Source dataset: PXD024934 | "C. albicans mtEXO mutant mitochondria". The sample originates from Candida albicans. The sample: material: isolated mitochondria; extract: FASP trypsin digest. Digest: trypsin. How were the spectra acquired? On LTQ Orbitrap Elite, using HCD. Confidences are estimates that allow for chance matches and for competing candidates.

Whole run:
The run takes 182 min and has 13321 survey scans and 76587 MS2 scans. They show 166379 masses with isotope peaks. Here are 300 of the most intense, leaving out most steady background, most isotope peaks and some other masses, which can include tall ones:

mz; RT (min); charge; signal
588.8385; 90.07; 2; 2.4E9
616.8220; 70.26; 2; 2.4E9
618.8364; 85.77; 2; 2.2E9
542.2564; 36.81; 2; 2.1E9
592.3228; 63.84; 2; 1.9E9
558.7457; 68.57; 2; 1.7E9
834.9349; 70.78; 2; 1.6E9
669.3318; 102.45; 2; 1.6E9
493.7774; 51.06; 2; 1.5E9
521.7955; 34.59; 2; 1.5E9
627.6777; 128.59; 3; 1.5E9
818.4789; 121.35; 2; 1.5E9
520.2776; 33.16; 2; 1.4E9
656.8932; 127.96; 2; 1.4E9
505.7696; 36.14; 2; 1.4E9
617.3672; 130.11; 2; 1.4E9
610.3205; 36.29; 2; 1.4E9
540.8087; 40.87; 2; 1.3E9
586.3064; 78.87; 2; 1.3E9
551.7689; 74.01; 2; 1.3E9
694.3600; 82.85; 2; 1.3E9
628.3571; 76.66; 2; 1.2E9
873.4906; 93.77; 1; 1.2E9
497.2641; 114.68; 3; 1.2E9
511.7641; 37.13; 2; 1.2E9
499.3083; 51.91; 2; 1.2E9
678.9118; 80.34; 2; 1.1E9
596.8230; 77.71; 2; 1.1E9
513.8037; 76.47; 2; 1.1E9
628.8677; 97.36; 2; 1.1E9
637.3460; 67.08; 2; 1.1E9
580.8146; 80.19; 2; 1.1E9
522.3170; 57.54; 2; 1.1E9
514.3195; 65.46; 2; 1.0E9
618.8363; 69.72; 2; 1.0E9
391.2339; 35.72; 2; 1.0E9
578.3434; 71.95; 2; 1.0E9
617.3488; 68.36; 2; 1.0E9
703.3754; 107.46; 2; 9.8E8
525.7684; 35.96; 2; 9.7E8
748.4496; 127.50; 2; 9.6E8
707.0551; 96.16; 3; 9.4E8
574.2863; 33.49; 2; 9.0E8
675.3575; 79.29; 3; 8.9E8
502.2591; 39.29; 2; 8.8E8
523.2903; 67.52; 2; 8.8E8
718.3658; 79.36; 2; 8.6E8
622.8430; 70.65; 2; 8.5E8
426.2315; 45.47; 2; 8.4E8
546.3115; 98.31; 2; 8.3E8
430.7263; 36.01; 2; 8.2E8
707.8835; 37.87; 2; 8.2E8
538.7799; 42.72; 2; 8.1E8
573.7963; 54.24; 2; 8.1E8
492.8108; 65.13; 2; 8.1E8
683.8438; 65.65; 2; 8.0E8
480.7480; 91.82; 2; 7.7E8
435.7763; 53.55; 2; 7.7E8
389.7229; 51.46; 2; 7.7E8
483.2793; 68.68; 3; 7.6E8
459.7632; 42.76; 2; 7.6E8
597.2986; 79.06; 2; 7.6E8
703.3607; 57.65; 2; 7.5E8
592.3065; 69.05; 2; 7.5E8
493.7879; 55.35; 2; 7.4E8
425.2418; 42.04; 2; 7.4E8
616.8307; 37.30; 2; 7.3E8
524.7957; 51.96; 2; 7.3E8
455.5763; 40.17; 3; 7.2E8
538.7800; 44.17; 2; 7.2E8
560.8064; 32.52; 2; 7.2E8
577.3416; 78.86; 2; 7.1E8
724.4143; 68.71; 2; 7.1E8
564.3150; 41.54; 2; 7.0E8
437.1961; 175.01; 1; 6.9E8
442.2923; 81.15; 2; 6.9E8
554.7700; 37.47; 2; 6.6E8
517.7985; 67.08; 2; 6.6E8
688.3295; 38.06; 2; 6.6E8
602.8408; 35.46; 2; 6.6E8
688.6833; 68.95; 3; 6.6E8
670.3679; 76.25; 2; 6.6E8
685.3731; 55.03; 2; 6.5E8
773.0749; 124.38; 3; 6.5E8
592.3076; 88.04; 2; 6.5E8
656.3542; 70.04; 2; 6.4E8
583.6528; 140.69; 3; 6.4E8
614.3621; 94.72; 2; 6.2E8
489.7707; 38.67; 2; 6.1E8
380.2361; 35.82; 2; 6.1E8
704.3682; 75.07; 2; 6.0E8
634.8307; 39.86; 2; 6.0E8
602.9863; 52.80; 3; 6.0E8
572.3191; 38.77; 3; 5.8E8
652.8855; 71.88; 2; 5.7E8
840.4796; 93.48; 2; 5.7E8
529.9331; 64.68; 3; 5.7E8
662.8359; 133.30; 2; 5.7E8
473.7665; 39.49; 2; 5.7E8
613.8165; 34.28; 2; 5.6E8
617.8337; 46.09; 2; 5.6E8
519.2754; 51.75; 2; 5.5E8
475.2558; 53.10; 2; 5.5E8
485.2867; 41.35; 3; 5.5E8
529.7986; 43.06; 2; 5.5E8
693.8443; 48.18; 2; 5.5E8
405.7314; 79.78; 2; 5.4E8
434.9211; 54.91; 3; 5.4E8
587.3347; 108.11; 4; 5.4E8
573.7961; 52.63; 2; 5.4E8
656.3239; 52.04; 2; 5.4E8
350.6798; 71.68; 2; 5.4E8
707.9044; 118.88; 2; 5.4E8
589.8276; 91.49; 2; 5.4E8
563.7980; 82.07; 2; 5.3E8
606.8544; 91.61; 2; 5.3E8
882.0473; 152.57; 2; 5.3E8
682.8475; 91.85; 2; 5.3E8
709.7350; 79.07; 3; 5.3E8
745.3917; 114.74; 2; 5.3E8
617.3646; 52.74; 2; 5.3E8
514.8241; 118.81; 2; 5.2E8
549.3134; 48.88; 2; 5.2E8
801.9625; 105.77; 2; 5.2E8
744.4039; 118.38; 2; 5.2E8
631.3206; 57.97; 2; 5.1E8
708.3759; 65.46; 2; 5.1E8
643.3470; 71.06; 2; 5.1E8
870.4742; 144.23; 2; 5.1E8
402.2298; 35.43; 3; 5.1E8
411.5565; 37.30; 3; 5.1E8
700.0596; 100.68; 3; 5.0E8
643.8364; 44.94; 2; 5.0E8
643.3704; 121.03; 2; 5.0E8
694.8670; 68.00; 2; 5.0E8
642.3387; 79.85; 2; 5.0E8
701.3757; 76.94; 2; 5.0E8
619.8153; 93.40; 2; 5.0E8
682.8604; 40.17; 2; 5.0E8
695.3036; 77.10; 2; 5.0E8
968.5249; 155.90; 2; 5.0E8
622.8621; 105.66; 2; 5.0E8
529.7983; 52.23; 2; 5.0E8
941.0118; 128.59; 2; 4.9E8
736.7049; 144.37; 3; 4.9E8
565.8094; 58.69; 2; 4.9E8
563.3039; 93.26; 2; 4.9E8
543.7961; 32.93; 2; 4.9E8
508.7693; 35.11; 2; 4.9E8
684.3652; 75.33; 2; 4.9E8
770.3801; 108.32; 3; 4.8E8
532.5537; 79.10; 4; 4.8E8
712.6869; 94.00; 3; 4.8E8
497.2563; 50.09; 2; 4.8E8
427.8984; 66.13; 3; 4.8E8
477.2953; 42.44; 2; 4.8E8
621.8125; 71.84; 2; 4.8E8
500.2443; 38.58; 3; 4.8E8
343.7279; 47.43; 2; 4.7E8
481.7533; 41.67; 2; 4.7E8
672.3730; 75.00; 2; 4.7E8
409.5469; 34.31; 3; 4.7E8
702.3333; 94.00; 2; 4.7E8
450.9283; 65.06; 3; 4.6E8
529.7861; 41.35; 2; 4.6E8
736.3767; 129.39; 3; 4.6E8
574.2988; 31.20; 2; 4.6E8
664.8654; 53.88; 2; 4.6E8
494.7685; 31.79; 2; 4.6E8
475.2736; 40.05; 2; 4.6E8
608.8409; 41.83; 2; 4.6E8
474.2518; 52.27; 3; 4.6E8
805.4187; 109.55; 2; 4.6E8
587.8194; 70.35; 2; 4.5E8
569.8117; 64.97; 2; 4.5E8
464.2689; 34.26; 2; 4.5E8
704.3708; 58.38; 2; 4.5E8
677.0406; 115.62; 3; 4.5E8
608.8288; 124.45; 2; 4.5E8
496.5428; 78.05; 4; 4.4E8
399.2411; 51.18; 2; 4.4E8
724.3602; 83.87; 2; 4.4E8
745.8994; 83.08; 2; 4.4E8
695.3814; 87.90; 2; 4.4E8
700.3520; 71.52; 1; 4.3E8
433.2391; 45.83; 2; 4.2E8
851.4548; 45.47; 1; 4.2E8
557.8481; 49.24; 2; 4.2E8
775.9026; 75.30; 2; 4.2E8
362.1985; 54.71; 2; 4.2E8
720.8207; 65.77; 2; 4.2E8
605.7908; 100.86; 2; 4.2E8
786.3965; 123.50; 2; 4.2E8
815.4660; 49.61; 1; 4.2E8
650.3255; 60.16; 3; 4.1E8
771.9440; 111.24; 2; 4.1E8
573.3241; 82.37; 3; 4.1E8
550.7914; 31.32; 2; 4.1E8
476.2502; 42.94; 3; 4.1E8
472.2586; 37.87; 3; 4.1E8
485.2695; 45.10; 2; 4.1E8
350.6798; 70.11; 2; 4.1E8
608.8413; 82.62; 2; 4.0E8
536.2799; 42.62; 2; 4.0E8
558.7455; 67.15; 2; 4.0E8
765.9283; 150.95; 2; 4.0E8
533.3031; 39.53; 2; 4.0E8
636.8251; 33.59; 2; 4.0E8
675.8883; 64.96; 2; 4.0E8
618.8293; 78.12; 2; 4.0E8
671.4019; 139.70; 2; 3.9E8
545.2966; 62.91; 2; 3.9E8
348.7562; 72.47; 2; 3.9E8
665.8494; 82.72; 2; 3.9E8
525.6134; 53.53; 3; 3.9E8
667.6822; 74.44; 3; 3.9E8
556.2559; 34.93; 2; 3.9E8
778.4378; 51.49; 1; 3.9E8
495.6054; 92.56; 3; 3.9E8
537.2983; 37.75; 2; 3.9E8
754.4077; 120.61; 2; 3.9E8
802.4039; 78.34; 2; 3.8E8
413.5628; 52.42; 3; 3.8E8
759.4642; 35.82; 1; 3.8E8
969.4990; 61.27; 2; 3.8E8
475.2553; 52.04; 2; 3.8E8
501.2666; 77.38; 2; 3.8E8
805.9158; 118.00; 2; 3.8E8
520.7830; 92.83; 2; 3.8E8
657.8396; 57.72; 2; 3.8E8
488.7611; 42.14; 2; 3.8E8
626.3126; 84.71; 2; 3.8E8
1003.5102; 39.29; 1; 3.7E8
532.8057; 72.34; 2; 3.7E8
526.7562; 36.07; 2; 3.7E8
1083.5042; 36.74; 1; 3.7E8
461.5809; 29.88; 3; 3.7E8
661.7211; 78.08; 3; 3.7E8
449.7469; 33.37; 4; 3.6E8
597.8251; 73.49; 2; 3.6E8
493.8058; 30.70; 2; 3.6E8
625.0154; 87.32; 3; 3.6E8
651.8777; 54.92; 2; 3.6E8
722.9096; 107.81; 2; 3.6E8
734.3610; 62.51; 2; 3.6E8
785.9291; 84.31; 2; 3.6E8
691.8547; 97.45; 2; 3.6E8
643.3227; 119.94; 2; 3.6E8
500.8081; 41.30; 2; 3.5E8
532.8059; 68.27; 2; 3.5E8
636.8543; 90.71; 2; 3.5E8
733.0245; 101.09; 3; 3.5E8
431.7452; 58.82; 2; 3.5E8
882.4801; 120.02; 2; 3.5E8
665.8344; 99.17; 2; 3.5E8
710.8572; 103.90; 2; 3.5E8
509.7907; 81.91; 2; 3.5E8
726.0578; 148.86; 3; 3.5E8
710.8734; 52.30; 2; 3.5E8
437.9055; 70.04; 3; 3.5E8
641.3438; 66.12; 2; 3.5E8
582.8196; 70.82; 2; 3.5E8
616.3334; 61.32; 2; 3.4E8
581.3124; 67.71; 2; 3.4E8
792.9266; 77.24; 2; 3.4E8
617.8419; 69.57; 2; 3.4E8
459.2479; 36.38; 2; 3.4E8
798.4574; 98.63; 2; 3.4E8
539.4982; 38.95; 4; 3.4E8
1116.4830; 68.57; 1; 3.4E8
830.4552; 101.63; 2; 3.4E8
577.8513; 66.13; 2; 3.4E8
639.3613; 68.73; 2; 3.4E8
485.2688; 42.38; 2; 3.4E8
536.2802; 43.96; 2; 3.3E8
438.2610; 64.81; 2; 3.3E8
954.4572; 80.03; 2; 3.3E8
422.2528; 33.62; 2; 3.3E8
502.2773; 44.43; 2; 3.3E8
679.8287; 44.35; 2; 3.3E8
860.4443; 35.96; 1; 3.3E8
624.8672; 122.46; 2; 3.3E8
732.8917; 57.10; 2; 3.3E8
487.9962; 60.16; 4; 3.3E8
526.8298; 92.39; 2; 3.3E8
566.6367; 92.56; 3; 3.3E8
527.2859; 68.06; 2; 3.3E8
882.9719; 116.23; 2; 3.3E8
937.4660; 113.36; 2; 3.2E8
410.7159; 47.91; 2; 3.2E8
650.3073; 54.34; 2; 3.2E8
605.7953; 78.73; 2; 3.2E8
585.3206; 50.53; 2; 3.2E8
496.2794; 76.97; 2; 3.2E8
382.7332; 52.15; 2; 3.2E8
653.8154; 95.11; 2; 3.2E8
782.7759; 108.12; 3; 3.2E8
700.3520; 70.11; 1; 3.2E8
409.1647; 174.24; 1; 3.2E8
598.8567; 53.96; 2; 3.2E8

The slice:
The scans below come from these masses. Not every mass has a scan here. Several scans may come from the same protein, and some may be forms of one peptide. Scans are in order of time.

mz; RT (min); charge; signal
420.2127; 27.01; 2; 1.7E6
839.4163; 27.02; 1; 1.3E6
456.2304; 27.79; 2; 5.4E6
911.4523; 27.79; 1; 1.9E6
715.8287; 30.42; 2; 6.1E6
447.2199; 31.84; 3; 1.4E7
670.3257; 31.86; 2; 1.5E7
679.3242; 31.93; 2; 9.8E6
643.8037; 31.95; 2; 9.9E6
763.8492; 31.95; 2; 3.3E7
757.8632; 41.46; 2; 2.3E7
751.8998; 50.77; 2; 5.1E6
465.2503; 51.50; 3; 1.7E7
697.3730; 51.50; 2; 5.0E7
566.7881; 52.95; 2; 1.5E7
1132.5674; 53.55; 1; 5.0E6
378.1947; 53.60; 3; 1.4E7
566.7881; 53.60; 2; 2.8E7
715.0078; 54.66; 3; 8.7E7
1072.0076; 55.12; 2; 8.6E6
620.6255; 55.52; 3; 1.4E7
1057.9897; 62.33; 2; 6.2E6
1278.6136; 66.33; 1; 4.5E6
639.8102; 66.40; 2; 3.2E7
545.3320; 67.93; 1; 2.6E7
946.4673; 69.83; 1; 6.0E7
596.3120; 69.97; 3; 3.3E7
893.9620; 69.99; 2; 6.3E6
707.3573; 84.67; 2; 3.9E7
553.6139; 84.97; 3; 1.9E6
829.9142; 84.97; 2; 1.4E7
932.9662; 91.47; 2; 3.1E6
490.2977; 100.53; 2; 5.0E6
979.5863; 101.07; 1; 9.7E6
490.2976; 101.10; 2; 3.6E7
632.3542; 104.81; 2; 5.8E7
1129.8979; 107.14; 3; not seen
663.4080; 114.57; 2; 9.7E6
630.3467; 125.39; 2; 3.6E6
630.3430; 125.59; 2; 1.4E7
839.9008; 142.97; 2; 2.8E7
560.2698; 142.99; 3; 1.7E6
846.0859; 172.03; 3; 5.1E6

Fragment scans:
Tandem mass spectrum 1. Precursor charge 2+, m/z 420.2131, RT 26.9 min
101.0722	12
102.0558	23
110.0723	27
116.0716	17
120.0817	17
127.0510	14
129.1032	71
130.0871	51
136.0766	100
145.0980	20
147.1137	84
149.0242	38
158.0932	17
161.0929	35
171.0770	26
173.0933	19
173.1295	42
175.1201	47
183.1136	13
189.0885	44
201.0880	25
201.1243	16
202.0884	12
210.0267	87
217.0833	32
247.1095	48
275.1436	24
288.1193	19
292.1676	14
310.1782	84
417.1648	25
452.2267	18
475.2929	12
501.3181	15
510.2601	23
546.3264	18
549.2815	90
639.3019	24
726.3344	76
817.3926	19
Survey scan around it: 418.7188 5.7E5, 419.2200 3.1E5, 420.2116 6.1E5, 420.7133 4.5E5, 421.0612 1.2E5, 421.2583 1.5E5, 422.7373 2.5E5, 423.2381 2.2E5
Ranked matches:
1. LSEAEYK (0.99)
Peaks accounted for: imm(Y) 136.0766; y1 147.1137; y2 310.1782; y6 726.3344; y1-18 129.1032; y1-17 130.0871; a2 173.1295; internal SEAE 417.1648; y5 639.3019; y4 510.2601; imm(E) 102.0558; internal SEA 288.1193; b2 201.1243; y2-18 292.1676; b2-18 183.1136

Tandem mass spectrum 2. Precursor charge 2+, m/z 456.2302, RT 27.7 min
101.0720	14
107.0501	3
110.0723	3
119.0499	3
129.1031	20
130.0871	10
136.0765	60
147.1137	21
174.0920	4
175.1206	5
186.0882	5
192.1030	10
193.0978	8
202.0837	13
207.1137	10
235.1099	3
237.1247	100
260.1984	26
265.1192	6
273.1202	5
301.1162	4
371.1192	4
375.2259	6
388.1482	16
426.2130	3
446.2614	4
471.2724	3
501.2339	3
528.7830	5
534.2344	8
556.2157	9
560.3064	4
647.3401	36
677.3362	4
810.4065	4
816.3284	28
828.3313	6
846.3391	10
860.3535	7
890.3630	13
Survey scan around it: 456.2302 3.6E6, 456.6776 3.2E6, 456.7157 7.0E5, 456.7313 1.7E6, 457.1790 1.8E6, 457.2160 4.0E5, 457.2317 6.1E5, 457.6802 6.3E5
Ranked matches:
1. TYSNADLK (0.99)
Peaks accounted for: a2 237.1247; imm(Y) 136.0765; y6 647.3401; y2 260.1984; y1 147.1137; y1-18 129.1031; internal SNAD 388.1482; internal SN 202.0837; y1-17 130.0871; y3 375.2259; b2 265.1192; internal SNA 273.1202; internal NA 186.0882; y5 560.3064; y4 446.2614; y7 810.4065; internal NAD 301.1162

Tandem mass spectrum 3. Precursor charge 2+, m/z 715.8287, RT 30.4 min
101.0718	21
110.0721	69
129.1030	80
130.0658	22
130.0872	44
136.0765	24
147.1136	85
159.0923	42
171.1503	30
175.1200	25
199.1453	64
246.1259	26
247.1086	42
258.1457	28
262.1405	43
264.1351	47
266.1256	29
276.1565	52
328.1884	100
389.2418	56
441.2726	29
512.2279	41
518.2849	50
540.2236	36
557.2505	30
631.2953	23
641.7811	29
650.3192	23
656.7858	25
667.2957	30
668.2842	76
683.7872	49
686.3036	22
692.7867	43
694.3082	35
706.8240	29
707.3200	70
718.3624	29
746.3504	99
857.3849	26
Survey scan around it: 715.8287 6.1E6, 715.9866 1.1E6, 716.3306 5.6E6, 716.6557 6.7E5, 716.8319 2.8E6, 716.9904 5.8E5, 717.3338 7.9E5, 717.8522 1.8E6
Ranked matches:
1. QYAGHQPSNWDK (0.80)
2. something unlisted (0.20)
Peaks accounted for: y6 746.3504; y1 147.1136; y1-18 129.1030; b6-17 668.2842; prec-17(2+) 707.3200; imm(H) 110.0721; a2 264.1351; y1-17 130.0872; y2 262.1405; imm(W) 159.0923; b5-17 540.2236; b5 557.2505; b6-18 667.2957; internal HQ 266.1256; prec-18(2+) 706.8240; y7-17 857.3849; imm(Y) 136.0765; y5-18 631.2953; a1 101.0718

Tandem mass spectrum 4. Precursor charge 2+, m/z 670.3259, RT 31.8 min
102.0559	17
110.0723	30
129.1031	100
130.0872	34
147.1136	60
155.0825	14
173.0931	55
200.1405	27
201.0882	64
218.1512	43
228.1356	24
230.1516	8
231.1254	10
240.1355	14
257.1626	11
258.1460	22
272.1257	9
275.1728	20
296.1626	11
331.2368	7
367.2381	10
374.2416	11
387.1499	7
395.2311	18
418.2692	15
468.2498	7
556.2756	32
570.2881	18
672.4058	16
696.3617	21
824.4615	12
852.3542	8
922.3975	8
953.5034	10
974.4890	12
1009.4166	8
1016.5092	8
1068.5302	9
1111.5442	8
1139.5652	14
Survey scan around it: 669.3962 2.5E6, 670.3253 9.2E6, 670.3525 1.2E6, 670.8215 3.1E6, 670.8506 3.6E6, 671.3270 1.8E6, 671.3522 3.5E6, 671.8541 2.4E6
Ranked matches:
1. AEADEKYDSIAK (0.99)
Peaks accounted for: y1-18 129.1031; b2 201.0882; y1 147.1136; a2 173.0931; y2 218.1512; y1-17 130.0872; y2-18 200.1405; internal EK 258.1460; y6 696.3617; y10(2+) 570.2881; imm(E) 102.0559; y4 418.2692; y10 1139.5652; internal EK-18 240.1355; y7 824.4615; y8 953.5034; b3 272.1257; y9 1068.5302; internal EK-28 230.1516; b9 1009.4166; y8-18(2+) 468.2498; b4 387.1499; y3 331.2368

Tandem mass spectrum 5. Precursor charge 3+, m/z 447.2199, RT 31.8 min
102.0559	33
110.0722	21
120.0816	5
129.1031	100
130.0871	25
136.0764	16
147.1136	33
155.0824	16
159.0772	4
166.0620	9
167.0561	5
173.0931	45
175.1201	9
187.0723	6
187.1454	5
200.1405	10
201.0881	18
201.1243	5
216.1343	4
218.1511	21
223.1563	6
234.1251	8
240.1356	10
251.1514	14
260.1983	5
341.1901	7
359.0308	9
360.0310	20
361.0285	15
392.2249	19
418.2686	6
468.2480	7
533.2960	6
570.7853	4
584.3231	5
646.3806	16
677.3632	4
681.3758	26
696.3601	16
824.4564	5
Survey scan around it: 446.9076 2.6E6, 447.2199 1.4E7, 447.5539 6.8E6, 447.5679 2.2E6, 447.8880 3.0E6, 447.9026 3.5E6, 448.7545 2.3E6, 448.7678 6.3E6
Same neutral mass as scan 4, in a different charge state and at about the same time. The peaks in common include scan 4's b2, y1, y2, y4, y6 and y7.
Ranked matches:
1. AEADEKYDSIAK (0.99)
Peaks accounted for: y1-18 129.1031; a2 173.0931; imm(E) 102.0559; y1 147.1136; y1-17 130.0871; y2 218.1511; b2 201.0881; y6 696.3601; imm(Y) 136.0764; y2-18 200.1405; y8-18(2+) 468.2480; y4 418.2686; y5 533.2960; y2-17 201.1243; y7 824.4564

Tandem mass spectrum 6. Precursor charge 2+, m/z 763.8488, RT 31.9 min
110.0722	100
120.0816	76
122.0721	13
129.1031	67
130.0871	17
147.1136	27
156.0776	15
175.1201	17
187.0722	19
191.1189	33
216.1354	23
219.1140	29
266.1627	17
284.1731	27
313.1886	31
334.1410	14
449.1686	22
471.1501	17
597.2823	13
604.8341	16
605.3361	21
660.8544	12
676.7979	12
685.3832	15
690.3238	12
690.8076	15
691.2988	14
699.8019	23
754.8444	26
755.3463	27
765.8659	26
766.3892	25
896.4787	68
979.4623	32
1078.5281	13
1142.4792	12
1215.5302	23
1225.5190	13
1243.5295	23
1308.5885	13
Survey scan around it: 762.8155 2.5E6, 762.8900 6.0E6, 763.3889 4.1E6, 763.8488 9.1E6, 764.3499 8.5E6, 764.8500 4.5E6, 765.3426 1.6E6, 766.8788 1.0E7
Ranked matches: no reliable match

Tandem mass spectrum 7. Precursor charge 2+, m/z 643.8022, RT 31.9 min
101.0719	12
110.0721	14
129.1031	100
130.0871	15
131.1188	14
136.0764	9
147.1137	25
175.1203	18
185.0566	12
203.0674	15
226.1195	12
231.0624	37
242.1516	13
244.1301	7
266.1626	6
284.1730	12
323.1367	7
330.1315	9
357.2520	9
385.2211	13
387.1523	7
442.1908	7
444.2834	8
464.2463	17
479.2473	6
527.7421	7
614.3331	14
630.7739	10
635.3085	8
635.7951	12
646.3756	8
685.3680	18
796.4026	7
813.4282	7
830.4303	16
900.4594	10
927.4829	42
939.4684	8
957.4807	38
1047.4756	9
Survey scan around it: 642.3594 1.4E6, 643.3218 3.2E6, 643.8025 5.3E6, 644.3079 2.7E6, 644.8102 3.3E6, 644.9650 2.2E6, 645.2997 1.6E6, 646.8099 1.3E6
Ranked matches:
1. DDVGSQATQTHK (0.99)
Peaks accounted for: y1-18 129.1031; y9 957.4807; b2 231.0624; y1 147.1137; y6 685.3680; y1-17 130.0871; a2 203.0674; y5 614.3331; imm(H) 110.0721; y3 385.2211; internal VGS-18 226.1195; y2 284.1730; imm(Q) 101.0719; y8 900.4594; b3 330.1315; y9-18 939.4684; y7-17 796.4026; b4 387.1523; internal VGS 244.1301; y7 813.4282; y9(2+) 479.2473; y2-18 266.1626

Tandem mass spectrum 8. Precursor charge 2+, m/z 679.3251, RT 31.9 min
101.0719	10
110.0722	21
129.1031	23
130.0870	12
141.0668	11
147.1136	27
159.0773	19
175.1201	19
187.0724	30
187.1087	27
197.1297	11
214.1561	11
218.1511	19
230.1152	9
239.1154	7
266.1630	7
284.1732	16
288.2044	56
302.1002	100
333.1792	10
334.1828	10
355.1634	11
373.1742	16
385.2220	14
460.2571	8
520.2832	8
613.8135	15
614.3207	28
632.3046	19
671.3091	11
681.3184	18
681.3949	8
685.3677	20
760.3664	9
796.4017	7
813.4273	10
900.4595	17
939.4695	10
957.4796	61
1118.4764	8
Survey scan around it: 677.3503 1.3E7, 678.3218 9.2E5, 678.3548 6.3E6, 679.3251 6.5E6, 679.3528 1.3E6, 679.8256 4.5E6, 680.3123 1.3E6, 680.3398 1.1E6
Against scan 7, the neutral mass is about 71.05 Da heavier. The two peak together, so the shorter may have broken off the longer in the ion source. Shared peaks include scan 7's y1, y2, y3, y6, y7, y8 and y9. Moved by the same mass: that scan's b2 to 302.1002 (b3 here).
Ranked matches:
1. ADDVGSQATQTHK (0.99)
Peaks accounted for: b3 302.1002; y9 957.4796; b2 187.0724; y1 147.1136; y1-18 129.1031; imm(H) 110.0722; y6 685.3677; a2 159.0773; y8 900.4595; y2 284.1732; y3 385.2220; y1-17 130.0870; y6-18(2+) 334.1828; y7 813.4273; imm(Q) 101.0719; y9-18 939.4695; internal TQ 230.1152; internal TH 239.1154; y7-17 796.4017; y2-18 266.1630

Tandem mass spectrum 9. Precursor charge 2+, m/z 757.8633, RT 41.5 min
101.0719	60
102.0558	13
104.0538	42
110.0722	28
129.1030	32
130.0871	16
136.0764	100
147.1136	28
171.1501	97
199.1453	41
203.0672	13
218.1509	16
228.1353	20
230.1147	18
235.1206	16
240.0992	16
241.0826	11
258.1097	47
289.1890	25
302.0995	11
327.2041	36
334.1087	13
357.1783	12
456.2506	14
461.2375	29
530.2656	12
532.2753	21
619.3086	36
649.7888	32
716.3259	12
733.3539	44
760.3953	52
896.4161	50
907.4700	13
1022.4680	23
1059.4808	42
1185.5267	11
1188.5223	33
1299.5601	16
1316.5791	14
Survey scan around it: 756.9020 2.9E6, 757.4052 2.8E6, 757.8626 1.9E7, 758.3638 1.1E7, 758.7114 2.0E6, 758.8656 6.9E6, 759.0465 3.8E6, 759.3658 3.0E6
Ranked matches:
1. VVQEYYNSAGDAAK (0.99)
Peaks accounted for: imm(Y) 136.0764; a2 171.1501; imm(Q) 101.0719; b7 896.4161; internal QE 258.1097; y8 733.3539; y10 1059.4808; b2 199.1453; b5 619.3086; b3 327.2041; y11 1188.5223; y12-18(2+) 649.7888; y1-18 129.1030; y5 461.2375; y1 147.1136; y3 289.1890; y6 532.2753; internal VQ 228.1353; internal QE-28 230.1147; internal QE-18 240.0992; y12-17 1299.5601; y1-17 130.0871; y2 218.1509; b4 456.2506; y12 1316.5791; imm(E) 102.0558; y8-17 716.3259; internal VQE 357.1783

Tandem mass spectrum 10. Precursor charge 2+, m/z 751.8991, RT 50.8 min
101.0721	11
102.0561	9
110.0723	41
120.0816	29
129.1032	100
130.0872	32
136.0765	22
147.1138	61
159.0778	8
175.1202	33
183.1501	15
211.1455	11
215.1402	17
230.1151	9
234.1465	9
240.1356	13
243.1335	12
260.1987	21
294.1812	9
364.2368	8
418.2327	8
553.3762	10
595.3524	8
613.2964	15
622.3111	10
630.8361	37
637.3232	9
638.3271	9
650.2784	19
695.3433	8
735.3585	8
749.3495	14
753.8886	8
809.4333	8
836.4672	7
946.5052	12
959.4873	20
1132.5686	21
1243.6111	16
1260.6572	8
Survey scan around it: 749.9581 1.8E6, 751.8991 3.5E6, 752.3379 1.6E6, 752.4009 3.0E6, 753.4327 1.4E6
Ranked matches:
1. LEKGEHDVTSFIK (0.99)
Peaks accounted for: y1-18 129.1032; y1 147.1138; imm(H) 110.0723; y11(2+) 630.8361; y1-17 130.0872; imm(F) 120.0816; y10 1132.5686; y2 260.1987; a2 215.1402; b11 1243.6111; b11-18(2+) 613.2964; y8 946.5052; b2 243.1335; b11(2+) 622.3111; imm(E) 102.0561; y12(2+) 695.3433; y5 595.3524; y11 1260.6572; y7 809.4333

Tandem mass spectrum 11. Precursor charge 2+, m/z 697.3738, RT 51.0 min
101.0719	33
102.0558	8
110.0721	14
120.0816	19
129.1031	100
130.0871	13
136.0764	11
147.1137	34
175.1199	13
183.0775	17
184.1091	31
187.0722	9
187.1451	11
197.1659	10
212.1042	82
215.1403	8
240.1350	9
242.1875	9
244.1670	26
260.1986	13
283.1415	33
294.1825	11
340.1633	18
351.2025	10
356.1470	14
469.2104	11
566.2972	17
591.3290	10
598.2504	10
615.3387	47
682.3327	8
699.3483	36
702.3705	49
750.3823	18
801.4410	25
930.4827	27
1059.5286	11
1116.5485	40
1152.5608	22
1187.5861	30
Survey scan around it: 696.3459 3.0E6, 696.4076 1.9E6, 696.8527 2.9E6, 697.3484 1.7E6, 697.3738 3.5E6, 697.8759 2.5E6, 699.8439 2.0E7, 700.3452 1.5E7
Ranked matches:
1. KLTEDQISQGFK (0.90)
Peaks accounted for: y1-18 129.1031; y1 147.1137; imm(Q) 101.0719; y10 1152.5608; imm(F) 120.0816; y5 566.2972; y1-17 130.0871; y2 294.1825; y3 351.2025; b2 242.1875; imm(E) 102.0558

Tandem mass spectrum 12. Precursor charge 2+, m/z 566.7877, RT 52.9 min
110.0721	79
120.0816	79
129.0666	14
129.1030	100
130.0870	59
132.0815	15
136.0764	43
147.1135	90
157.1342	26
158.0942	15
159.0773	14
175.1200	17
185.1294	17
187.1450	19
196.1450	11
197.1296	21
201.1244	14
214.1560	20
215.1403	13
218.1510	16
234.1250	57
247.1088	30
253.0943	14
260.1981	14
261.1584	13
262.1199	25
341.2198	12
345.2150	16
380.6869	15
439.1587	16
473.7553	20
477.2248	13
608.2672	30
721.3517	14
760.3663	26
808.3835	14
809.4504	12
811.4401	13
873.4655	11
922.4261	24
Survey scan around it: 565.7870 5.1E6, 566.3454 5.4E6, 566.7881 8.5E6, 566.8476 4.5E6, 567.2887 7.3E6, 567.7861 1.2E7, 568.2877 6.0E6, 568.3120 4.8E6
Relative to scan 10, this peptide measures about 370.22 Da lighter. The peaks in common include that scan's y1, y2 and y7.
Ranked matches:
1. GEHDVTSFIK (0.99)
Peaks accounted for: y1-18 129.1030; y1 147.1135; imm(H) 110.0721; imm(F) 120.0816; y1-17 130.0870; y8(2+) 473.7553; b4 439.1587; a2 159.0773; y2 260.1981; y7 809.4504

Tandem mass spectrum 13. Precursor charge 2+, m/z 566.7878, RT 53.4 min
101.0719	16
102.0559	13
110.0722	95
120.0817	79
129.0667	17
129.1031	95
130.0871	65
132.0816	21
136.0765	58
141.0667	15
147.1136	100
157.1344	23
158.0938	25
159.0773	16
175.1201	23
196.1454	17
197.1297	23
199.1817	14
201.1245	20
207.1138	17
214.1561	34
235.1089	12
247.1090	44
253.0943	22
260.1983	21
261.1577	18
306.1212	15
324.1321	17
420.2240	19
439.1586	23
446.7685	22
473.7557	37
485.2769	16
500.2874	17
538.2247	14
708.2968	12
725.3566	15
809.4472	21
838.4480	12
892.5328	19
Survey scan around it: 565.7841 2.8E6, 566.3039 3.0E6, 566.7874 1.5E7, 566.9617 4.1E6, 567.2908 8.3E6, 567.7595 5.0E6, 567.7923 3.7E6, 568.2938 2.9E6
The same precursor as scan 12. Shared peaks include scan 12's b4, y1, y2, y7 and y8(2+).
Ranked matches:
1. GEHDVTSFIK (0.99)
Peaks accounted for: y1 147.1136; imm(H) 110.0722; y1-18 129.1031; imm(F) 120.0817; y1-17 130.0871; y8(2+) 473.7557; b4 439.1586; internal HD 253.0943; y2 260.1983; y7 809.4472; internal VT 201.1245; b3 324.1321; internal SF-28 207.1138; a2 159.0773; b3-18 306.1212; b5 538.2247; imm(E) 102.0559; internal SF 235.1089; b7-18 708.2968

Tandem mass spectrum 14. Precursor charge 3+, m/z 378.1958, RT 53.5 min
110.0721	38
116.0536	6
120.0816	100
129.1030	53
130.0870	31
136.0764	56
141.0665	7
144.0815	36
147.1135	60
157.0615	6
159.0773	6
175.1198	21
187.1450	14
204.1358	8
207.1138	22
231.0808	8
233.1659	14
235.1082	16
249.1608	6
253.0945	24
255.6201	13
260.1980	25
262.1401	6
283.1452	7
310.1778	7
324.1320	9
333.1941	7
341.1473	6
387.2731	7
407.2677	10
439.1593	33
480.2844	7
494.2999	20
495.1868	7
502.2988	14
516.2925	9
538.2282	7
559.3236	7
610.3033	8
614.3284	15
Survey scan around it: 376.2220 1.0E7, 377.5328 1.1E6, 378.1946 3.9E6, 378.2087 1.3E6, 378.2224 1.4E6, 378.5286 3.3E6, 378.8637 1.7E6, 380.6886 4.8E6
The same neutral mass as scan 13, at another charge and at about the same time. Shared peaks include that scan's b3, b4, b5, y1 and y2.
Ranked matches:
1. GEHDVTSFIK (0.99)
Peaks accounted for: imm(F) 120.0816; y1 147.1135; y1-18 129.1030; imm(H) 110.0721; b4 439.1593; y1-17 130.0870; y2 260.1980; internal HD 253.0945; internal SF-28 207.1138; y4 494.2999; internal SF 235.1082; y3 407.2677; b3 324.1320; y3(2+) 204.1358; b5 538.2282; a2 159.0773

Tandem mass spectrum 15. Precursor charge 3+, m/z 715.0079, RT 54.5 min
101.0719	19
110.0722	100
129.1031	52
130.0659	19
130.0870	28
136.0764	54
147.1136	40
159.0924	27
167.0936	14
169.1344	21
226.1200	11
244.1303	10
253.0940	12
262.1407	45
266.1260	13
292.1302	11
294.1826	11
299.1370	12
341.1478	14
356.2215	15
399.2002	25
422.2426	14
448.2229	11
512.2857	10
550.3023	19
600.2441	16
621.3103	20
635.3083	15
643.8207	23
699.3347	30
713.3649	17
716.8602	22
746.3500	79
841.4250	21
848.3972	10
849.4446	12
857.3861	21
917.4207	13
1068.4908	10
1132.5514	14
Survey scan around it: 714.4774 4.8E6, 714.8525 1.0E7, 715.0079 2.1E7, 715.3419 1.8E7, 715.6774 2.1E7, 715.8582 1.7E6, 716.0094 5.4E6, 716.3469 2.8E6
Ranked matches:
1. PPVQQYQYAGHQPSNWDK (0.99)
Peaks accounted for: imm(H) 110.0722; y6 746.3500; imm(Y) 136.0764; y1-18 129.1031; y2 262.1407; y1 147.1136; b12(2+) 699.3347; y1-17 130.0870; imm(W) 159.0924; y7-17 857.3861; b7 841.4250; imm(Q) 101.0719; b5 550.3023; b6 713.3649; internal PSNWD 600.2441; b11(2+) 635.3083; b10 1132.5514; b4 422.2426; internal HQ 266.1260; internal PSN 299.1370; internal QP 226.1200; y3 448.2229; b3 294.1826; internal QY 292.1302; y9 1068.4908; y2-18 244.1303; b15(2+) 848.3972

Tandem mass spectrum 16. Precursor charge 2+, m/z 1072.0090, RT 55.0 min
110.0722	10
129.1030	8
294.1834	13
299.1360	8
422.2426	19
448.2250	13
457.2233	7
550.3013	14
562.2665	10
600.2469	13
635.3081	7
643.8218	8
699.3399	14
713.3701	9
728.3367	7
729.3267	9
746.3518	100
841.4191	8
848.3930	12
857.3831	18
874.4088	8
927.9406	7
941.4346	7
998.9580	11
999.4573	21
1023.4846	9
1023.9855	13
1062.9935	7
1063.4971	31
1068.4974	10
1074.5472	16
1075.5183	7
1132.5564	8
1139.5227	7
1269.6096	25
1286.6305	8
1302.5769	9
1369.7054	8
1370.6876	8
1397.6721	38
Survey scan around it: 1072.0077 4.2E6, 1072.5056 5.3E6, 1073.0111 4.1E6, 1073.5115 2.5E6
The same neutral mass as scan 15, in a different charge state. Shared peaks include that scan's b7, b10, b11(2+), b12(2+), b15(2+), y3, y6 and y9.
Ranked matches:
1. PPVQQYQYAGHQPSNWDK (0.99)
Peaks accounted for: y6 746.3518; b12 1397.6721; prec-17(2+) 1063.4971; b11 1269.6096; b17(2+) isotope 999.4573; b4 422.2426; y7-17 857.3831; b5 550.3013; b12(2+) 699.3399; y17(2+) isotope 1023.9855; b3 294.1834; internal PSNWD 600.2469; y3 448.2250; b15(2+) 848.3930; b17(2+) 998.9580; y4 562.2665; imm(H) 110.0722; y9 1068.4974; y17(2+) 1023.4846; b6 713.3701; y11 1302.5769; y6-17 729.3267; b7 841.4191; y7 874.4088; y1-18 129.1030; b10 1132.5564; internal PSN 299.1360; y10 1139.5227; b16(2+) 941.4346; b9 1075.5183; y6-18 728.3367; prec-18(2+) 1062.9935; b11(2+) 635.3081

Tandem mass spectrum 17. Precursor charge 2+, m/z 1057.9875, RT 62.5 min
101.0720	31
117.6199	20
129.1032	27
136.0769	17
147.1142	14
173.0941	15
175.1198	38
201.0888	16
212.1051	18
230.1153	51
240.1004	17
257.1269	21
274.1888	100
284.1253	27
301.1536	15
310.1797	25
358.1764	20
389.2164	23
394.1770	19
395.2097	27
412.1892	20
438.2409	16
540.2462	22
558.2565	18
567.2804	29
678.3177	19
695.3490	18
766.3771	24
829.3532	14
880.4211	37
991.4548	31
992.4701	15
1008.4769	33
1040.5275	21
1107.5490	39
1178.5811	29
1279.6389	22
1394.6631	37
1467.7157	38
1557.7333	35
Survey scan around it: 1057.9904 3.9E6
Ranked matches:
1. EATQQYDTAVQNAQEQYK (0.99)
Peaks accounted for: internal TQ 230.1153; y9 1107.5490; y7 880.4211; y12 1394.6631; y13 1557.7333; y8 1008.4769; y8-17 991.4548; imm(Q) 101.0720; y10 1178.5811; y4 567.2804; y1-18 129.1032; b3-18 284.1253; y2 310.1797; y6 766.3771; y11 1279.6389; b5-18 540.2462; internal QQ 257.1269; internal TQQ 358.1764; b4-18 412.1892; y5-17 678.3177; y5 695.3490; internal TQ-18 212.1051; b5 558.2565; imm(Y) 136.0769; b2 201.0888; y3 438.2409; a2 173.0941; internal ATQ 301.1536; y1 147.1142

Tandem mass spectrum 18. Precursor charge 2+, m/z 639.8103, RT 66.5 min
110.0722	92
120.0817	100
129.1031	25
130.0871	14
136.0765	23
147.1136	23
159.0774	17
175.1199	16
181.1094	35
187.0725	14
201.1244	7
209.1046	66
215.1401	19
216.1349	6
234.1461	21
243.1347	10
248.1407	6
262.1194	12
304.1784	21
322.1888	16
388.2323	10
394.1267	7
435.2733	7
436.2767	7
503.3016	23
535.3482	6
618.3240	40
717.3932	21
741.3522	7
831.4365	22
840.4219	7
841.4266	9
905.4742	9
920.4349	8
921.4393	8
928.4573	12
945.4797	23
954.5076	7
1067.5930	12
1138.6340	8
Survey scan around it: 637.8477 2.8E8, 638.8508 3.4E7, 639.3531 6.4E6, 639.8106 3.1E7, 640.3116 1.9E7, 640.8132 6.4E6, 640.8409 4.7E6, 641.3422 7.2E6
Ranked matches:
1. DAFNNVDSQIR (0.99)
Peaks accounted for: imm(F) 120.0817; y5 618.3240; y4 503.3016; y8 945.4797; y7 831.4365; y6 717.3932; a2 159.0774; y1 175.1199; b2 187.0725; y8-17 928.4573

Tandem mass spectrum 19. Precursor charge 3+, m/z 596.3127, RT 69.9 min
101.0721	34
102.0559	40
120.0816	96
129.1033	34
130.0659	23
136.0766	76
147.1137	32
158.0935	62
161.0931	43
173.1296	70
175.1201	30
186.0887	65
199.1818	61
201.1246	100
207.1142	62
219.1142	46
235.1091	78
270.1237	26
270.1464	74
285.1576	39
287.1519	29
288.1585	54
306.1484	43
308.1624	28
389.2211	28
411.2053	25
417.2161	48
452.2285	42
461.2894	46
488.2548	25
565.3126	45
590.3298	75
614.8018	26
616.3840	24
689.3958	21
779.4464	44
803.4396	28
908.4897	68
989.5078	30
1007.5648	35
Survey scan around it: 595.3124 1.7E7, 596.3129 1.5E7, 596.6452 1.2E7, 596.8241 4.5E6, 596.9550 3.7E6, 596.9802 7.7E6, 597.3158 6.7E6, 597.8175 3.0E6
Ranked matches:
1. QWLIEQGENVEGTRK (0.90)
Peaks accounted for: y5 590.3298; y4 461.2894; imm(E) 102.0559; y1-18 129.1033; a1 101.0721; y1 147.1137; y9 989.5078; a2 287.1519; y7 803.4396; y11-18(2+) 614.8018; b3-17 411.2053; y6 689.3958
Looks chimeric with: NAVEYSQILR (2+, m/z 596.82): y1 175.1201; b2 186.0887; b3 285.1576; y5 616.3840; y6 779.4464; y7 908.4897; y8 1007.5648

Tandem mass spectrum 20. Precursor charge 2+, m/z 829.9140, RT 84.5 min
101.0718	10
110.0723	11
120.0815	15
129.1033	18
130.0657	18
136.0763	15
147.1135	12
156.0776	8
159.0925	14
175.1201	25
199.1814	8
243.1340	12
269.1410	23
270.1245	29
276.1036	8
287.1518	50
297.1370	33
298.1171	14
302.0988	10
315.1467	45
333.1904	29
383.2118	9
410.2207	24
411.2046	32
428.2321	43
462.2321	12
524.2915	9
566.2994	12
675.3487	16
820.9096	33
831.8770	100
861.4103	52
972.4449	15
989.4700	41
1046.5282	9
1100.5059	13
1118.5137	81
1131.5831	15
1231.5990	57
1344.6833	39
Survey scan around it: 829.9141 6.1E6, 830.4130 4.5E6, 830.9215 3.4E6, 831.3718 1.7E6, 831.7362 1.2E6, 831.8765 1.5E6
Compared with scan 19, this peptide measures about 128.10 Da lighter. Shifted by that mass: that scan's y4 to 333.1904 (y3 here), y5 to 462.2321 (y4 here), y7 to 675.3487 (y6 here), y9 to 861.4103 (y8 here).
Ranked matches:
1. QWLIEQGENVEGTR (0.99)
Peaks accounted for: y10 1118.5137; y11 1231.5990; y8 861.4103; a2 287.1518; b2 315.1467; b3 428.2321; y9 989.4700; y12 1344.6833; prec-18(2+) 820.9096; b2-18 297.1370; b3-17 411.2046; y3 333.1904; y1 175.1201; b3-18 410.2207; y6 675.3487; y9-17 972.4449; b2-17 298.1171; imm(W) 159.0925; y10-18 1100.5059; y4 462.2321; internal IE 243.1340; a1 101.0718; b4-17 524.2915

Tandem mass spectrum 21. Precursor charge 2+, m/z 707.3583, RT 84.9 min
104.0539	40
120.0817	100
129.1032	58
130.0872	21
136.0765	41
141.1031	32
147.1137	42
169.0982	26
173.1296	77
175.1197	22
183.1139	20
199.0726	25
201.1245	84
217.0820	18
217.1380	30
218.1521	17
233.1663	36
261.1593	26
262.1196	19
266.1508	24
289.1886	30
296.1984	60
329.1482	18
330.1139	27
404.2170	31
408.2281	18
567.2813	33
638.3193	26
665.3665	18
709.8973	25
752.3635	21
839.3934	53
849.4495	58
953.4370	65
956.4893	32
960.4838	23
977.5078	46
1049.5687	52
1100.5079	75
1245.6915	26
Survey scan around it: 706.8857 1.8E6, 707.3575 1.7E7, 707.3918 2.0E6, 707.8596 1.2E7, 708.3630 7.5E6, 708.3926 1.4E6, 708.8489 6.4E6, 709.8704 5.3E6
Ranked matches:
1. LSIFNSNAYDAAK (0.99)
Peaks accounted for: imm(F) 120.0817; b2 201.1245; a2 173.1296; y10 1100.5079; y9 953.4370; b3-18 296.1984; y1-18 129.1032; y8 839.3934; y1 147.1137; imm(Y) 136.0765; internal IF-28 233.1663; y5 567.2813; y4 404.2170; y3 289.1886; internal IF 261.1593; y6 638.3193; y7 752.3635; y1-17 130.0872; b2-18 183.1139; internal FN 262.1196; y2 218.1521

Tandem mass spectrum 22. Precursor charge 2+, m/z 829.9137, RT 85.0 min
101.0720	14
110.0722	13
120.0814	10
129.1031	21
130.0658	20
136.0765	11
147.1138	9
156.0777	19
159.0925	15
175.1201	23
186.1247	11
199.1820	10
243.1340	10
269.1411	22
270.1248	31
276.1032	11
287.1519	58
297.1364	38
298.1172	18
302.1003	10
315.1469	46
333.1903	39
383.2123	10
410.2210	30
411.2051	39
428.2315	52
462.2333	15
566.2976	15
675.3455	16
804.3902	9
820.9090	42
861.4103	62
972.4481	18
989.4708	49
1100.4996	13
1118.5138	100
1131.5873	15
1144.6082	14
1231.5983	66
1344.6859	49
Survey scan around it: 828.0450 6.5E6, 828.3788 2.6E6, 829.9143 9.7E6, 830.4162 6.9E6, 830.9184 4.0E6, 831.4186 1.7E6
Same precursor as scan 20. The peaks in common include scan 20's y3, y4, y6, y8, y9, y10, y11 and y12.
Ranked matches:
1. QWLIEQGENVEGTR (0.99)
Peaks accounted for: y10 1118.5138; y11 1231.5983; y8 861.4103; a2 287.1519; b3 428.2315; y12 1344.6859; y9 989.4708; b2 315.1469; prec-18(2+) 820.9090; b3-17 411.2051; y3 333.1903; b2-18 297.1364; b3-18 410.2210; y1 175.1201; b2-17 298.1172; y9-17 972.4481; y6 675.3455; y4 462.2333; imm(W) 159.0925; a1 101.0720; y10-18 1100.4996; internal IE 243.1340; y7 804.3902

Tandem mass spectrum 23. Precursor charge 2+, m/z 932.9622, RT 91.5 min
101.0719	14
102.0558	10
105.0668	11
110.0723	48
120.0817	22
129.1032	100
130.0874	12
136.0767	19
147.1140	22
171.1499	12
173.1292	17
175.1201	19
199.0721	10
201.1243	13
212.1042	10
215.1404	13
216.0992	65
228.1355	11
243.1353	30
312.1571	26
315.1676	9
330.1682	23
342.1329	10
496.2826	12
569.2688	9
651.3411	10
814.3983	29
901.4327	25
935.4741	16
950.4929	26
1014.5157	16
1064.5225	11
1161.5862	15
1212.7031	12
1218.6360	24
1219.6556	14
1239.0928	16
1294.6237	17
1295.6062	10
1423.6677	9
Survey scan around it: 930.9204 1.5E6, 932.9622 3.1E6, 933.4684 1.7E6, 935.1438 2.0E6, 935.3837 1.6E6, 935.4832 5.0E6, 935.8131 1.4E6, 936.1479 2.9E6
Ranked matches:
1. IESIQTENPEDLTFTK (0.90)
Peaks accounted for: y1-18 129.1032; b2 243.1353; y8 950.4929; b3-18 312.1571; b3 330.1682; imm(F) 120.0817; y1 147.1140; y11 1294.6237; imm(Q) 101.0719; a2 215.1404; y4 496.2826; y1-17 130.0874; y9 1064.5225; internal PED 342.1329; imm(E) 102.0558

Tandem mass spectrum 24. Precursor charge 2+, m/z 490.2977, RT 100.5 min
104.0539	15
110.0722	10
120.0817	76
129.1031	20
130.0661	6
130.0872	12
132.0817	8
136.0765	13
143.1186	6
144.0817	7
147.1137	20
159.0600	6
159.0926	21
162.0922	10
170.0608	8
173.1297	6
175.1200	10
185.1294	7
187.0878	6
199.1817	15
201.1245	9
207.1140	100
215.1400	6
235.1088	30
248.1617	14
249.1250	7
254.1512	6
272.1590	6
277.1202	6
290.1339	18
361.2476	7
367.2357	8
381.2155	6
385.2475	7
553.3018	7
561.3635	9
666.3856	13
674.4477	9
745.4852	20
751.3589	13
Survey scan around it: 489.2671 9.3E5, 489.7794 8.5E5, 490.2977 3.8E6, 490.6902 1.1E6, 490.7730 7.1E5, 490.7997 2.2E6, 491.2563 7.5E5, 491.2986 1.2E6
Ranked matches:
1. SFALSLITK (0.99)
Peaks accounted for: a2 207.1140; imm(F) 120.0817; b2 235.1088; y7 745.4852; y1-18 129.1031; y1 147.1137; y2 248.1617; y1-17 130.0872; internal LS 201.1245; y6 674.4477; y5 561.3635; internal ALSL 385.2475; y3 361.2476; internal AL 185.1294; internal IT 215.1400; internal LS-28 173.1297

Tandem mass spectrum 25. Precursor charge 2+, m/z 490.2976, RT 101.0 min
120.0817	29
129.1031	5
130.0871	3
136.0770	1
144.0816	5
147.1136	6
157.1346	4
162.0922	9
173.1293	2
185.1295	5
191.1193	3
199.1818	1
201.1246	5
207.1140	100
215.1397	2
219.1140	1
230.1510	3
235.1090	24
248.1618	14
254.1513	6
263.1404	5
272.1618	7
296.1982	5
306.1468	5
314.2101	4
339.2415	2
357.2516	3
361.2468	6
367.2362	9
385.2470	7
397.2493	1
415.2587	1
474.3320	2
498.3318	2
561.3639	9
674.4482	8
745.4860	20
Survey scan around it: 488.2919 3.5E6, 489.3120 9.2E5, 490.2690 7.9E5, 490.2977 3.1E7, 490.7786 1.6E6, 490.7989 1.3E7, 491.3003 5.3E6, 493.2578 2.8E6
Same precursor as scan 24. Shared peaks include that scan's b2, y1, y2, y3, y5, y6 and y7.
Ranked matches:
1. SFALSLITK (0.99)
Peaks accounted for: a2 207.1140; imm(F) 120.0817; b2 235.1090; y7 745.4860; y2 248.1618; y5 561.3639; y6 674.4482; internal ALSL 385.2470; internal ALS 272.1618; y3 361.2468; y1 147.1136; internal ALS-18 254.1513; b3 306.1468; y1-18 129.1031; internal AL 185.1295; internal LSL-18 296.1982; internal LS 201.1246; internal AL-28 157.1346; internal LSL 314.2101; y1-17 130.0871; internal FA-28 191.1193; y2-18 230.1510; y4 474.3320; internal LS-28 173.1293; internal IT 215.1397; internal FA 219.1140; internal SLIT 415.2587

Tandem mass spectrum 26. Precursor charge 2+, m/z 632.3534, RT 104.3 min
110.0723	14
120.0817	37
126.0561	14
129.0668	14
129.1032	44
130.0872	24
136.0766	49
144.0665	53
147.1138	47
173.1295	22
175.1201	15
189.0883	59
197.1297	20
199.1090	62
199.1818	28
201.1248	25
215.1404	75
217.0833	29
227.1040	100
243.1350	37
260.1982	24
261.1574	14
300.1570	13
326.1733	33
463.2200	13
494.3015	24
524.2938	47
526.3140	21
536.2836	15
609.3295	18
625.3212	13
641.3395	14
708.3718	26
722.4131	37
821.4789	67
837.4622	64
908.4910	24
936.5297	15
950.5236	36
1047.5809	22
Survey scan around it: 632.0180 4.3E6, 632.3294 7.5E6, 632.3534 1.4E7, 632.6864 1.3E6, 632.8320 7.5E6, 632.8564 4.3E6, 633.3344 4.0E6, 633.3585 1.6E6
Ranked matches:
1. ELLSLATFQNK (0.99)
Peaks accounted for: a2 215.1404; y1 147.1138; y1-18 129.1032; b2 243.1350; imm(F) 120.0817; y6 708.3718; y8 908.4910; y1-17 130.0872; y4 536.2836; y2 261.1574
Looks chimeric with: DTPEVLDAYLK (2+, m/z 632.33): b2 217.0833; y2 260.1982; y4 494.3015; y5 609.3295; y6 722.4131; y7 821.4789; y8 950.5236; y9 1047.5809

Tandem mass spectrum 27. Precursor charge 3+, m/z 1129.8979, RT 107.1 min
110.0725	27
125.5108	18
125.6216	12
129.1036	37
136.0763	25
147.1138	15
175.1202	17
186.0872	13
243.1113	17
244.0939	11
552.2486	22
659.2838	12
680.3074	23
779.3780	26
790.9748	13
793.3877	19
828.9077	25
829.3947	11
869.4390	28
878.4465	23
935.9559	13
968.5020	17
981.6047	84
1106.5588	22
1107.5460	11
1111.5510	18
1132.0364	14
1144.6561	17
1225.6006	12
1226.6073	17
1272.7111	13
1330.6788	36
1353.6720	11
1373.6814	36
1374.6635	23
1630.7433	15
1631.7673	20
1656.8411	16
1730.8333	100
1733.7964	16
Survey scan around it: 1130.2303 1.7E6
Ranked matches:
1. VDEAHQVVLDVHDQAVN(+0.98)YQEQVGSQYSSIK picked at isotope +1 (0.85)
2. something unlisted (0.15)
Peaks accounted for: y15 1730.8333; y1-18 129.1036; y8 869.4390; imm(H) 110.0725; b7 779.3780; b15(2+) 828.9077; imm(Y) 136.0763; b6 680.3074; b8 878.4465; b10 1106.5588; b5 552.2486; y14 1631.7673; b14(2+) 793.3877; y11 isotope 1226.6073; y9 968.5020; b15 1656.8411; y1 147.1138; y20-18(2+) 1132.0364; b17(2+) 935.9559; y11 1225.6006; y12 1353.6720; internal DQ 244.0939

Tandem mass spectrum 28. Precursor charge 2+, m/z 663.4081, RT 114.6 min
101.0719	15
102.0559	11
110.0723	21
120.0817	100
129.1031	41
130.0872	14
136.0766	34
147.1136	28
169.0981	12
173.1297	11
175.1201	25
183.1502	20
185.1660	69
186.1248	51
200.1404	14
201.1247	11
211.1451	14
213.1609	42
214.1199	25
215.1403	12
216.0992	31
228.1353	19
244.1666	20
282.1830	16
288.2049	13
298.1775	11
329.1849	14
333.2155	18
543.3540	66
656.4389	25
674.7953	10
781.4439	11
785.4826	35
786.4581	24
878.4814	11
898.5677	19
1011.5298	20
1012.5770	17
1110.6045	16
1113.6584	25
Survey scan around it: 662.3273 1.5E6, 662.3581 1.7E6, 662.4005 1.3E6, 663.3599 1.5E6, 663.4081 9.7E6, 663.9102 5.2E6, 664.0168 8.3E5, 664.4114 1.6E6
Ranked matches:
1. VLTNLELPLSVK (0.99)
Peaks accounted for: a2 185.1660; y5 543.3540; b2 213.1609; y1-18 129.1031; y7 785.4826; y1 147.1136; y6 656.4389; y10 1113.6584; y8 898.5677; y3 333.2155; internal LTN 329.1849; y1-17 130.0872; imm(E) 102.0559; internal PLS 298.1775

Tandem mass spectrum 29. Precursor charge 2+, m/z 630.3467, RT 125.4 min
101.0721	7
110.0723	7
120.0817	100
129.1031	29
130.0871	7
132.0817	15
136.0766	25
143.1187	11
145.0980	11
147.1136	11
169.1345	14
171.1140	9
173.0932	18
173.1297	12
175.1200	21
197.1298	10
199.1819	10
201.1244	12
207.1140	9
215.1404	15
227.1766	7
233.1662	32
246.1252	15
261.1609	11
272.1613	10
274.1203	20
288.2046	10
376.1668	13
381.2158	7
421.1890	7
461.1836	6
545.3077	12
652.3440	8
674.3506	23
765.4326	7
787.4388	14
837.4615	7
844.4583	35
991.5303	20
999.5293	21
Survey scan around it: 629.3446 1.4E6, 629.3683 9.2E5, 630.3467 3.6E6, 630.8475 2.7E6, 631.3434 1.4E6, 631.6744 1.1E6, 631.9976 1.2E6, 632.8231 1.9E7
Ranked matches:
1. IFSFLTNVYR (0.90)
Peaks accounted for: imm(F) 120.0817; a2 233.1662; imm(Y) 136.0766; y1 175.1200; y8 999.5293; b2 261.1609; y5 652.3440; y6 765.4326

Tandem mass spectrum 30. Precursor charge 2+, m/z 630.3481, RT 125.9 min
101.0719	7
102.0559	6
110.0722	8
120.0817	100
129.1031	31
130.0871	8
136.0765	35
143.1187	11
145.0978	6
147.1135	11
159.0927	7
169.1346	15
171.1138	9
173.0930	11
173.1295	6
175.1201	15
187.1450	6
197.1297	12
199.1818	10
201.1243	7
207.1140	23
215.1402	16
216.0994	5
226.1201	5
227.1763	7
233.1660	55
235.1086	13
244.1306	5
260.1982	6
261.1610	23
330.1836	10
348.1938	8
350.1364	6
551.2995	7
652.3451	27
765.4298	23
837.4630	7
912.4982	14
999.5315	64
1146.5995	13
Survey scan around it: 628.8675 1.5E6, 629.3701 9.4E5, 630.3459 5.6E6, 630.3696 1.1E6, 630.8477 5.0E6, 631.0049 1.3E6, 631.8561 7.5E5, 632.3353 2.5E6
Same precursor as scan 29. Recurring here: that scan's b2, y1, y5, y6 and y8.
Ranked matches:
1. IFSFLTNVYR (0.99)
Peaks accounted for: imm(F) 120.0817; y8 999.5315; a2 233.1660; imm(Y) 136.0765; y5 652.3451; internal FS-28 207.1140; y6 765.4298; b2 261.1610; internal LT 215.1402; y1 175.1201; y7 912.4982; internal FS 235.1086; y9 1146.5995; internal LT-18 197.1297; b3-18 330.1836; b3 348.1938; y4 551.2995; internal LT-28 187.1450; internal TN 216.0994

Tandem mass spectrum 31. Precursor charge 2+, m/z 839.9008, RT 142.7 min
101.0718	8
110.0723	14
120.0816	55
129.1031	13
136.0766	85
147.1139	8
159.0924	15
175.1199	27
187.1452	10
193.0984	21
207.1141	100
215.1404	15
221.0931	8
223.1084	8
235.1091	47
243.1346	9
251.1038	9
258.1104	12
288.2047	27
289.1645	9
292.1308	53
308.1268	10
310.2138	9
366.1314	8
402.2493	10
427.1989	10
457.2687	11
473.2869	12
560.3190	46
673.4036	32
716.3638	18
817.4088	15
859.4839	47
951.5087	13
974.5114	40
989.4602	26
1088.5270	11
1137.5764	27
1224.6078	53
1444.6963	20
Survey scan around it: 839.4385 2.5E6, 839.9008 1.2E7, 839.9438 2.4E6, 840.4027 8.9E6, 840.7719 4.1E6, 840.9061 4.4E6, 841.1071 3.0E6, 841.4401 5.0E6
Ranked matches:
1. SFGYSYDWLSALNR (0.99)
Peaks accounted for: a2 207.1141; imm(Y) 136.0766; imm(F) 120.0816; b3 292.1308; y10 1224.6078; y7 859.4839; b2 235.1091; y5 560.3190; y8 974.5114; y6 673.4036; y1 175.1199; y9 1137.5764; internal GY-28 193.0984; y12 1444.6963; imm(W) 159.0924; y4 473.2869; y3 402.2493; internal GYS 308.1268; y2 289.1645; internal YS 251.1038; internal GY 221.0931; internal SYD 366.1314; internal YS-28 223.1084

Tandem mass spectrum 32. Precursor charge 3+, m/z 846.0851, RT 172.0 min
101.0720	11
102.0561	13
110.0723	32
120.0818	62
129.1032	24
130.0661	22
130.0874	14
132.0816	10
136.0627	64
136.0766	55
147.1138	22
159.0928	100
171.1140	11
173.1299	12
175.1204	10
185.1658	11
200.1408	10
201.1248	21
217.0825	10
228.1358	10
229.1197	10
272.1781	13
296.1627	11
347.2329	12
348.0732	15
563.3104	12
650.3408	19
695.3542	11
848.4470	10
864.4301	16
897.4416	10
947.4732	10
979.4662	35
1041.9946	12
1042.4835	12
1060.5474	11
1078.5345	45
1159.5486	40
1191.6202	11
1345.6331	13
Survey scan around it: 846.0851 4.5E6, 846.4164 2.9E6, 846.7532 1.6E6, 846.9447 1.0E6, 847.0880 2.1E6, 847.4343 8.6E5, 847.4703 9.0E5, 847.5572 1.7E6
Ranked matches:
1. FDPVHVETYAWIVDDVSTDSIK (0.90)
Peaks accounted for: imm(W) 159.0928; imm(F) 120.0818; imm(Y) 136.0766; y10 1078.5345; b10 1159.5486; y9 979.4662; imm(H) 110.0723; y1-18 129.1032; y1 147.1138; internal SI 201.1248; y6 650.3408; y8 864.4301; y1-17 130.0874; b11 1345.6331; imm(E) 102.0561; internal SI-28 173.1299; y3 347.2329; y5 563.3104; b6 695.3542; y11 1191.6202; internal VE 229.1197; internal TD 217.0825

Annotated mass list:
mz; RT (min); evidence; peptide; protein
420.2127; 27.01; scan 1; LSEAEYK; Meiotic sister chromatid recombination protein 1 (A0A1D8PTW2)
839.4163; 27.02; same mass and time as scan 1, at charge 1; LSEAEYK; Meiotic sister chromatid recombination protein 1 (A0A1D8PTW2)
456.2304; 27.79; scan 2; TYSNADLK; Meiotic sister chromatid recombination protein 1 (A0A1D8PTW2)
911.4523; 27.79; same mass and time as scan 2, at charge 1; TYSNADLK; Meiotic sister chromatid recombination protein 1 (A0A1D8PTW2)
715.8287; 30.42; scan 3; QYAGHQPSNWDK (uncertain); Protein MGR2 (Q5ABA8), if the peptide is right
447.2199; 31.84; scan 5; AEADEKYDSIAK; Meiotic sister chromatid recombination protein 1 (A0A1D8PTW2)
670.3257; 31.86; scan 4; AEADEKYDSIAK; Meiotic sister chromatid recombination protein 1 (A0A1D8PTW2)
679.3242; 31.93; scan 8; ADDVGSQATQTHK; Meiotic sister chromatid recombination protein 1 (A0A1D8PTW2)
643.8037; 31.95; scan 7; DDVGSQATQTHK; Meiotic sister chromatid recombination protein 1 (A0A1D8PTW2)
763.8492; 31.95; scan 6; unknown; -
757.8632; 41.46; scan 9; VVQEYYNSAGDAAK; Meiotic sister chromatid recombination protein 1 (A0A1D8PTW2)
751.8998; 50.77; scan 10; LEKGEHDVTSFIK; Meiotic sister chromatid recombination protein 1 (A0A1D8PTW2)
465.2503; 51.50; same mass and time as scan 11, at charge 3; KLTEDQISQGFK; Meiotic sister chromatid recombination protein 1 (A0A1D8PTW2)
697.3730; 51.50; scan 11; KLTEDQISQGFK; Meiotic sister chromatid recombination protein 1 (A0A1D8PTW2)
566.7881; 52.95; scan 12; GEHDVTSFIK; Meiotic sister chromatid recombination protein 1 (A0A1D8PTW2)
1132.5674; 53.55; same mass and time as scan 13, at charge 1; GEHDVTSFIK; Meiotic sister chromatid recombination protein 1 (A0A1D8PTW2)
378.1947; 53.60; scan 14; GEHDVTSFIK; Meiotic sister chromatid recombination protein 1 (A0A1D8PTW2)
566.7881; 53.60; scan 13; GEHDVTSFIK; Meiotic sister chromatid recombination protein 1 (A0A1D8PTW2)
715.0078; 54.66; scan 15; PPVQQYQYAGHQPSNWDK; Protein MGR2 (Q5ABA8)
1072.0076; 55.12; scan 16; PPVQQYQYAGHQPSNWDK; Protein MGR2 (Q5ABA8)
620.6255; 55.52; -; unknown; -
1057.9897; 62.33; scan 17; EATQQYDTAVQNAQEQYK; Meiotic sister chromatid recombination protein 1 (A0A1D8PTW2)
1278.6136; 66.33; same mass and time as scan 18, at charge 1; DAFNNVDSQIR; Meiotic sister chromatid recombination protein 1 (A0A1D8PTW2)
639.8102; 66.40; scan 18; DAFNNVDSQIR; Meiotic sister chromatid recombination protein 1 (A0A1D8PTW2)
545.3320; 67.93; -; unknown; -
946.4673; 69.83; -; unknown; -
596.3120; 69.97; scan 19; QWLIEQGENVEGTRK; Meiotic sister chromatid recombination protein 1 (A0A1D8PTW2)
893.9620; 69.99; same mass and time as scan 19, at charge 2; QWLIEQGENVEGTRK; Meiotic sister chromatid recombination protein 1 (A0A1D8PTW2)
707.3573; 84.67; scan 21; LSIFNSNAYDAAK; Meiotic sister chromatid recombination protein 1 (A0A1D8PTW2)
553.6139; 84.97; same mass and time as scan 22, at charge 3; QWLIEQGENVEGTR; Meiotic sister chromatid recombination protein 1 (A0A1D8PTW2)
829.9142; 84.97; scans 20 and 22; QWLIEQGENVEGTR; Meiotic sister chromatid recombination protein 1 (A0A1D8PTW2)
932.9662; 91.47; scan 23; IESIQTENPEDLTFTK; UTP22
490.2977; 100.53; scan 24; SFALSLITK; Meiotic sister chromatid recombination protein 1 (A0A1D8PTW2)
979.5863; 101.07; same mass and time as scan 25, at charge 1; SFALSLITK; Meiotic sister chromatid recombination protein 1 (A0A1D8PTW2)
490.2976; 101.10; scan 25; SFALSLITK; Meiotic sister chromatid recombination protein 1 (A0A1D8PTW2)
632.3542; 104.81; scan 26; ELLSLATFQNK; Meiotic sister chromatid recombination protein 1 (A0A1D8PTW2)
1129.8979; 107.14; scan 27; VDEAHQVVLDVHDQAVN(+0.98)YQEQVGSQYSSIK picked at isotope +1; Meiotic sister chromatid recombination protein 1 (A0A1D8PTW2)
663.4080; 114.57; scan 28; VLTNLELPLSVK; UTP22
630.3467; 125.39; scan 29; IFSFLTNVYR; Meiotic sister chromatid recombination protein 1 (A0A1D8PTW2)
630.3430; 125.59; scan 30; IFSFLTNVYR; Meiotic sister chromatid recombination protein 1 (A0A1D8PTW2)
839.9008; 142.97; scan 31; SFGYSYDWLSALNR; Meiotic sister chromatid recombination protein 1 (A0A1D8PTW2)
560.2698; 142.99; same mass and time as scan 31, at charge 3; SFGYSYDWLSALNR; Meiotic sister chromatid recombination protein 1 (A0A1D8PTW2)
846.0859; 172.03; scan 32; FDPVHVETYAWIVDDVSTDSIK; Meiotic sister chromatid recombination protein 1 (A0A1D8PTW2)

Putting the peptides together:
- Scans 1, 2, 4, 5, 7, 8, 9, 10, 11, 12, 13, 14, 17, 18, 19, 20, 21, 22, 24, 25, 26, 27, 29, 30, 31 and 32: 20 peptides of Meiotic sister chromatid recombination protein 1 (CAALFM_CR09140CA, A0A1D8PTW2). These scans cover residues 360-396, 415-425, 442-474, 506-518, 526-534, 565-624, 634-646, 659-668, 674-686, 702-709, 714-727 and 729-739 of its 788 residues.
- Scans 23 and 28: 2 peptides of U3 small nucleolar RNA-associated protein 22 (UTP22, A0A1D8PGM4). These scans cover residues 264-279 and 705-716 of its 1175 residues.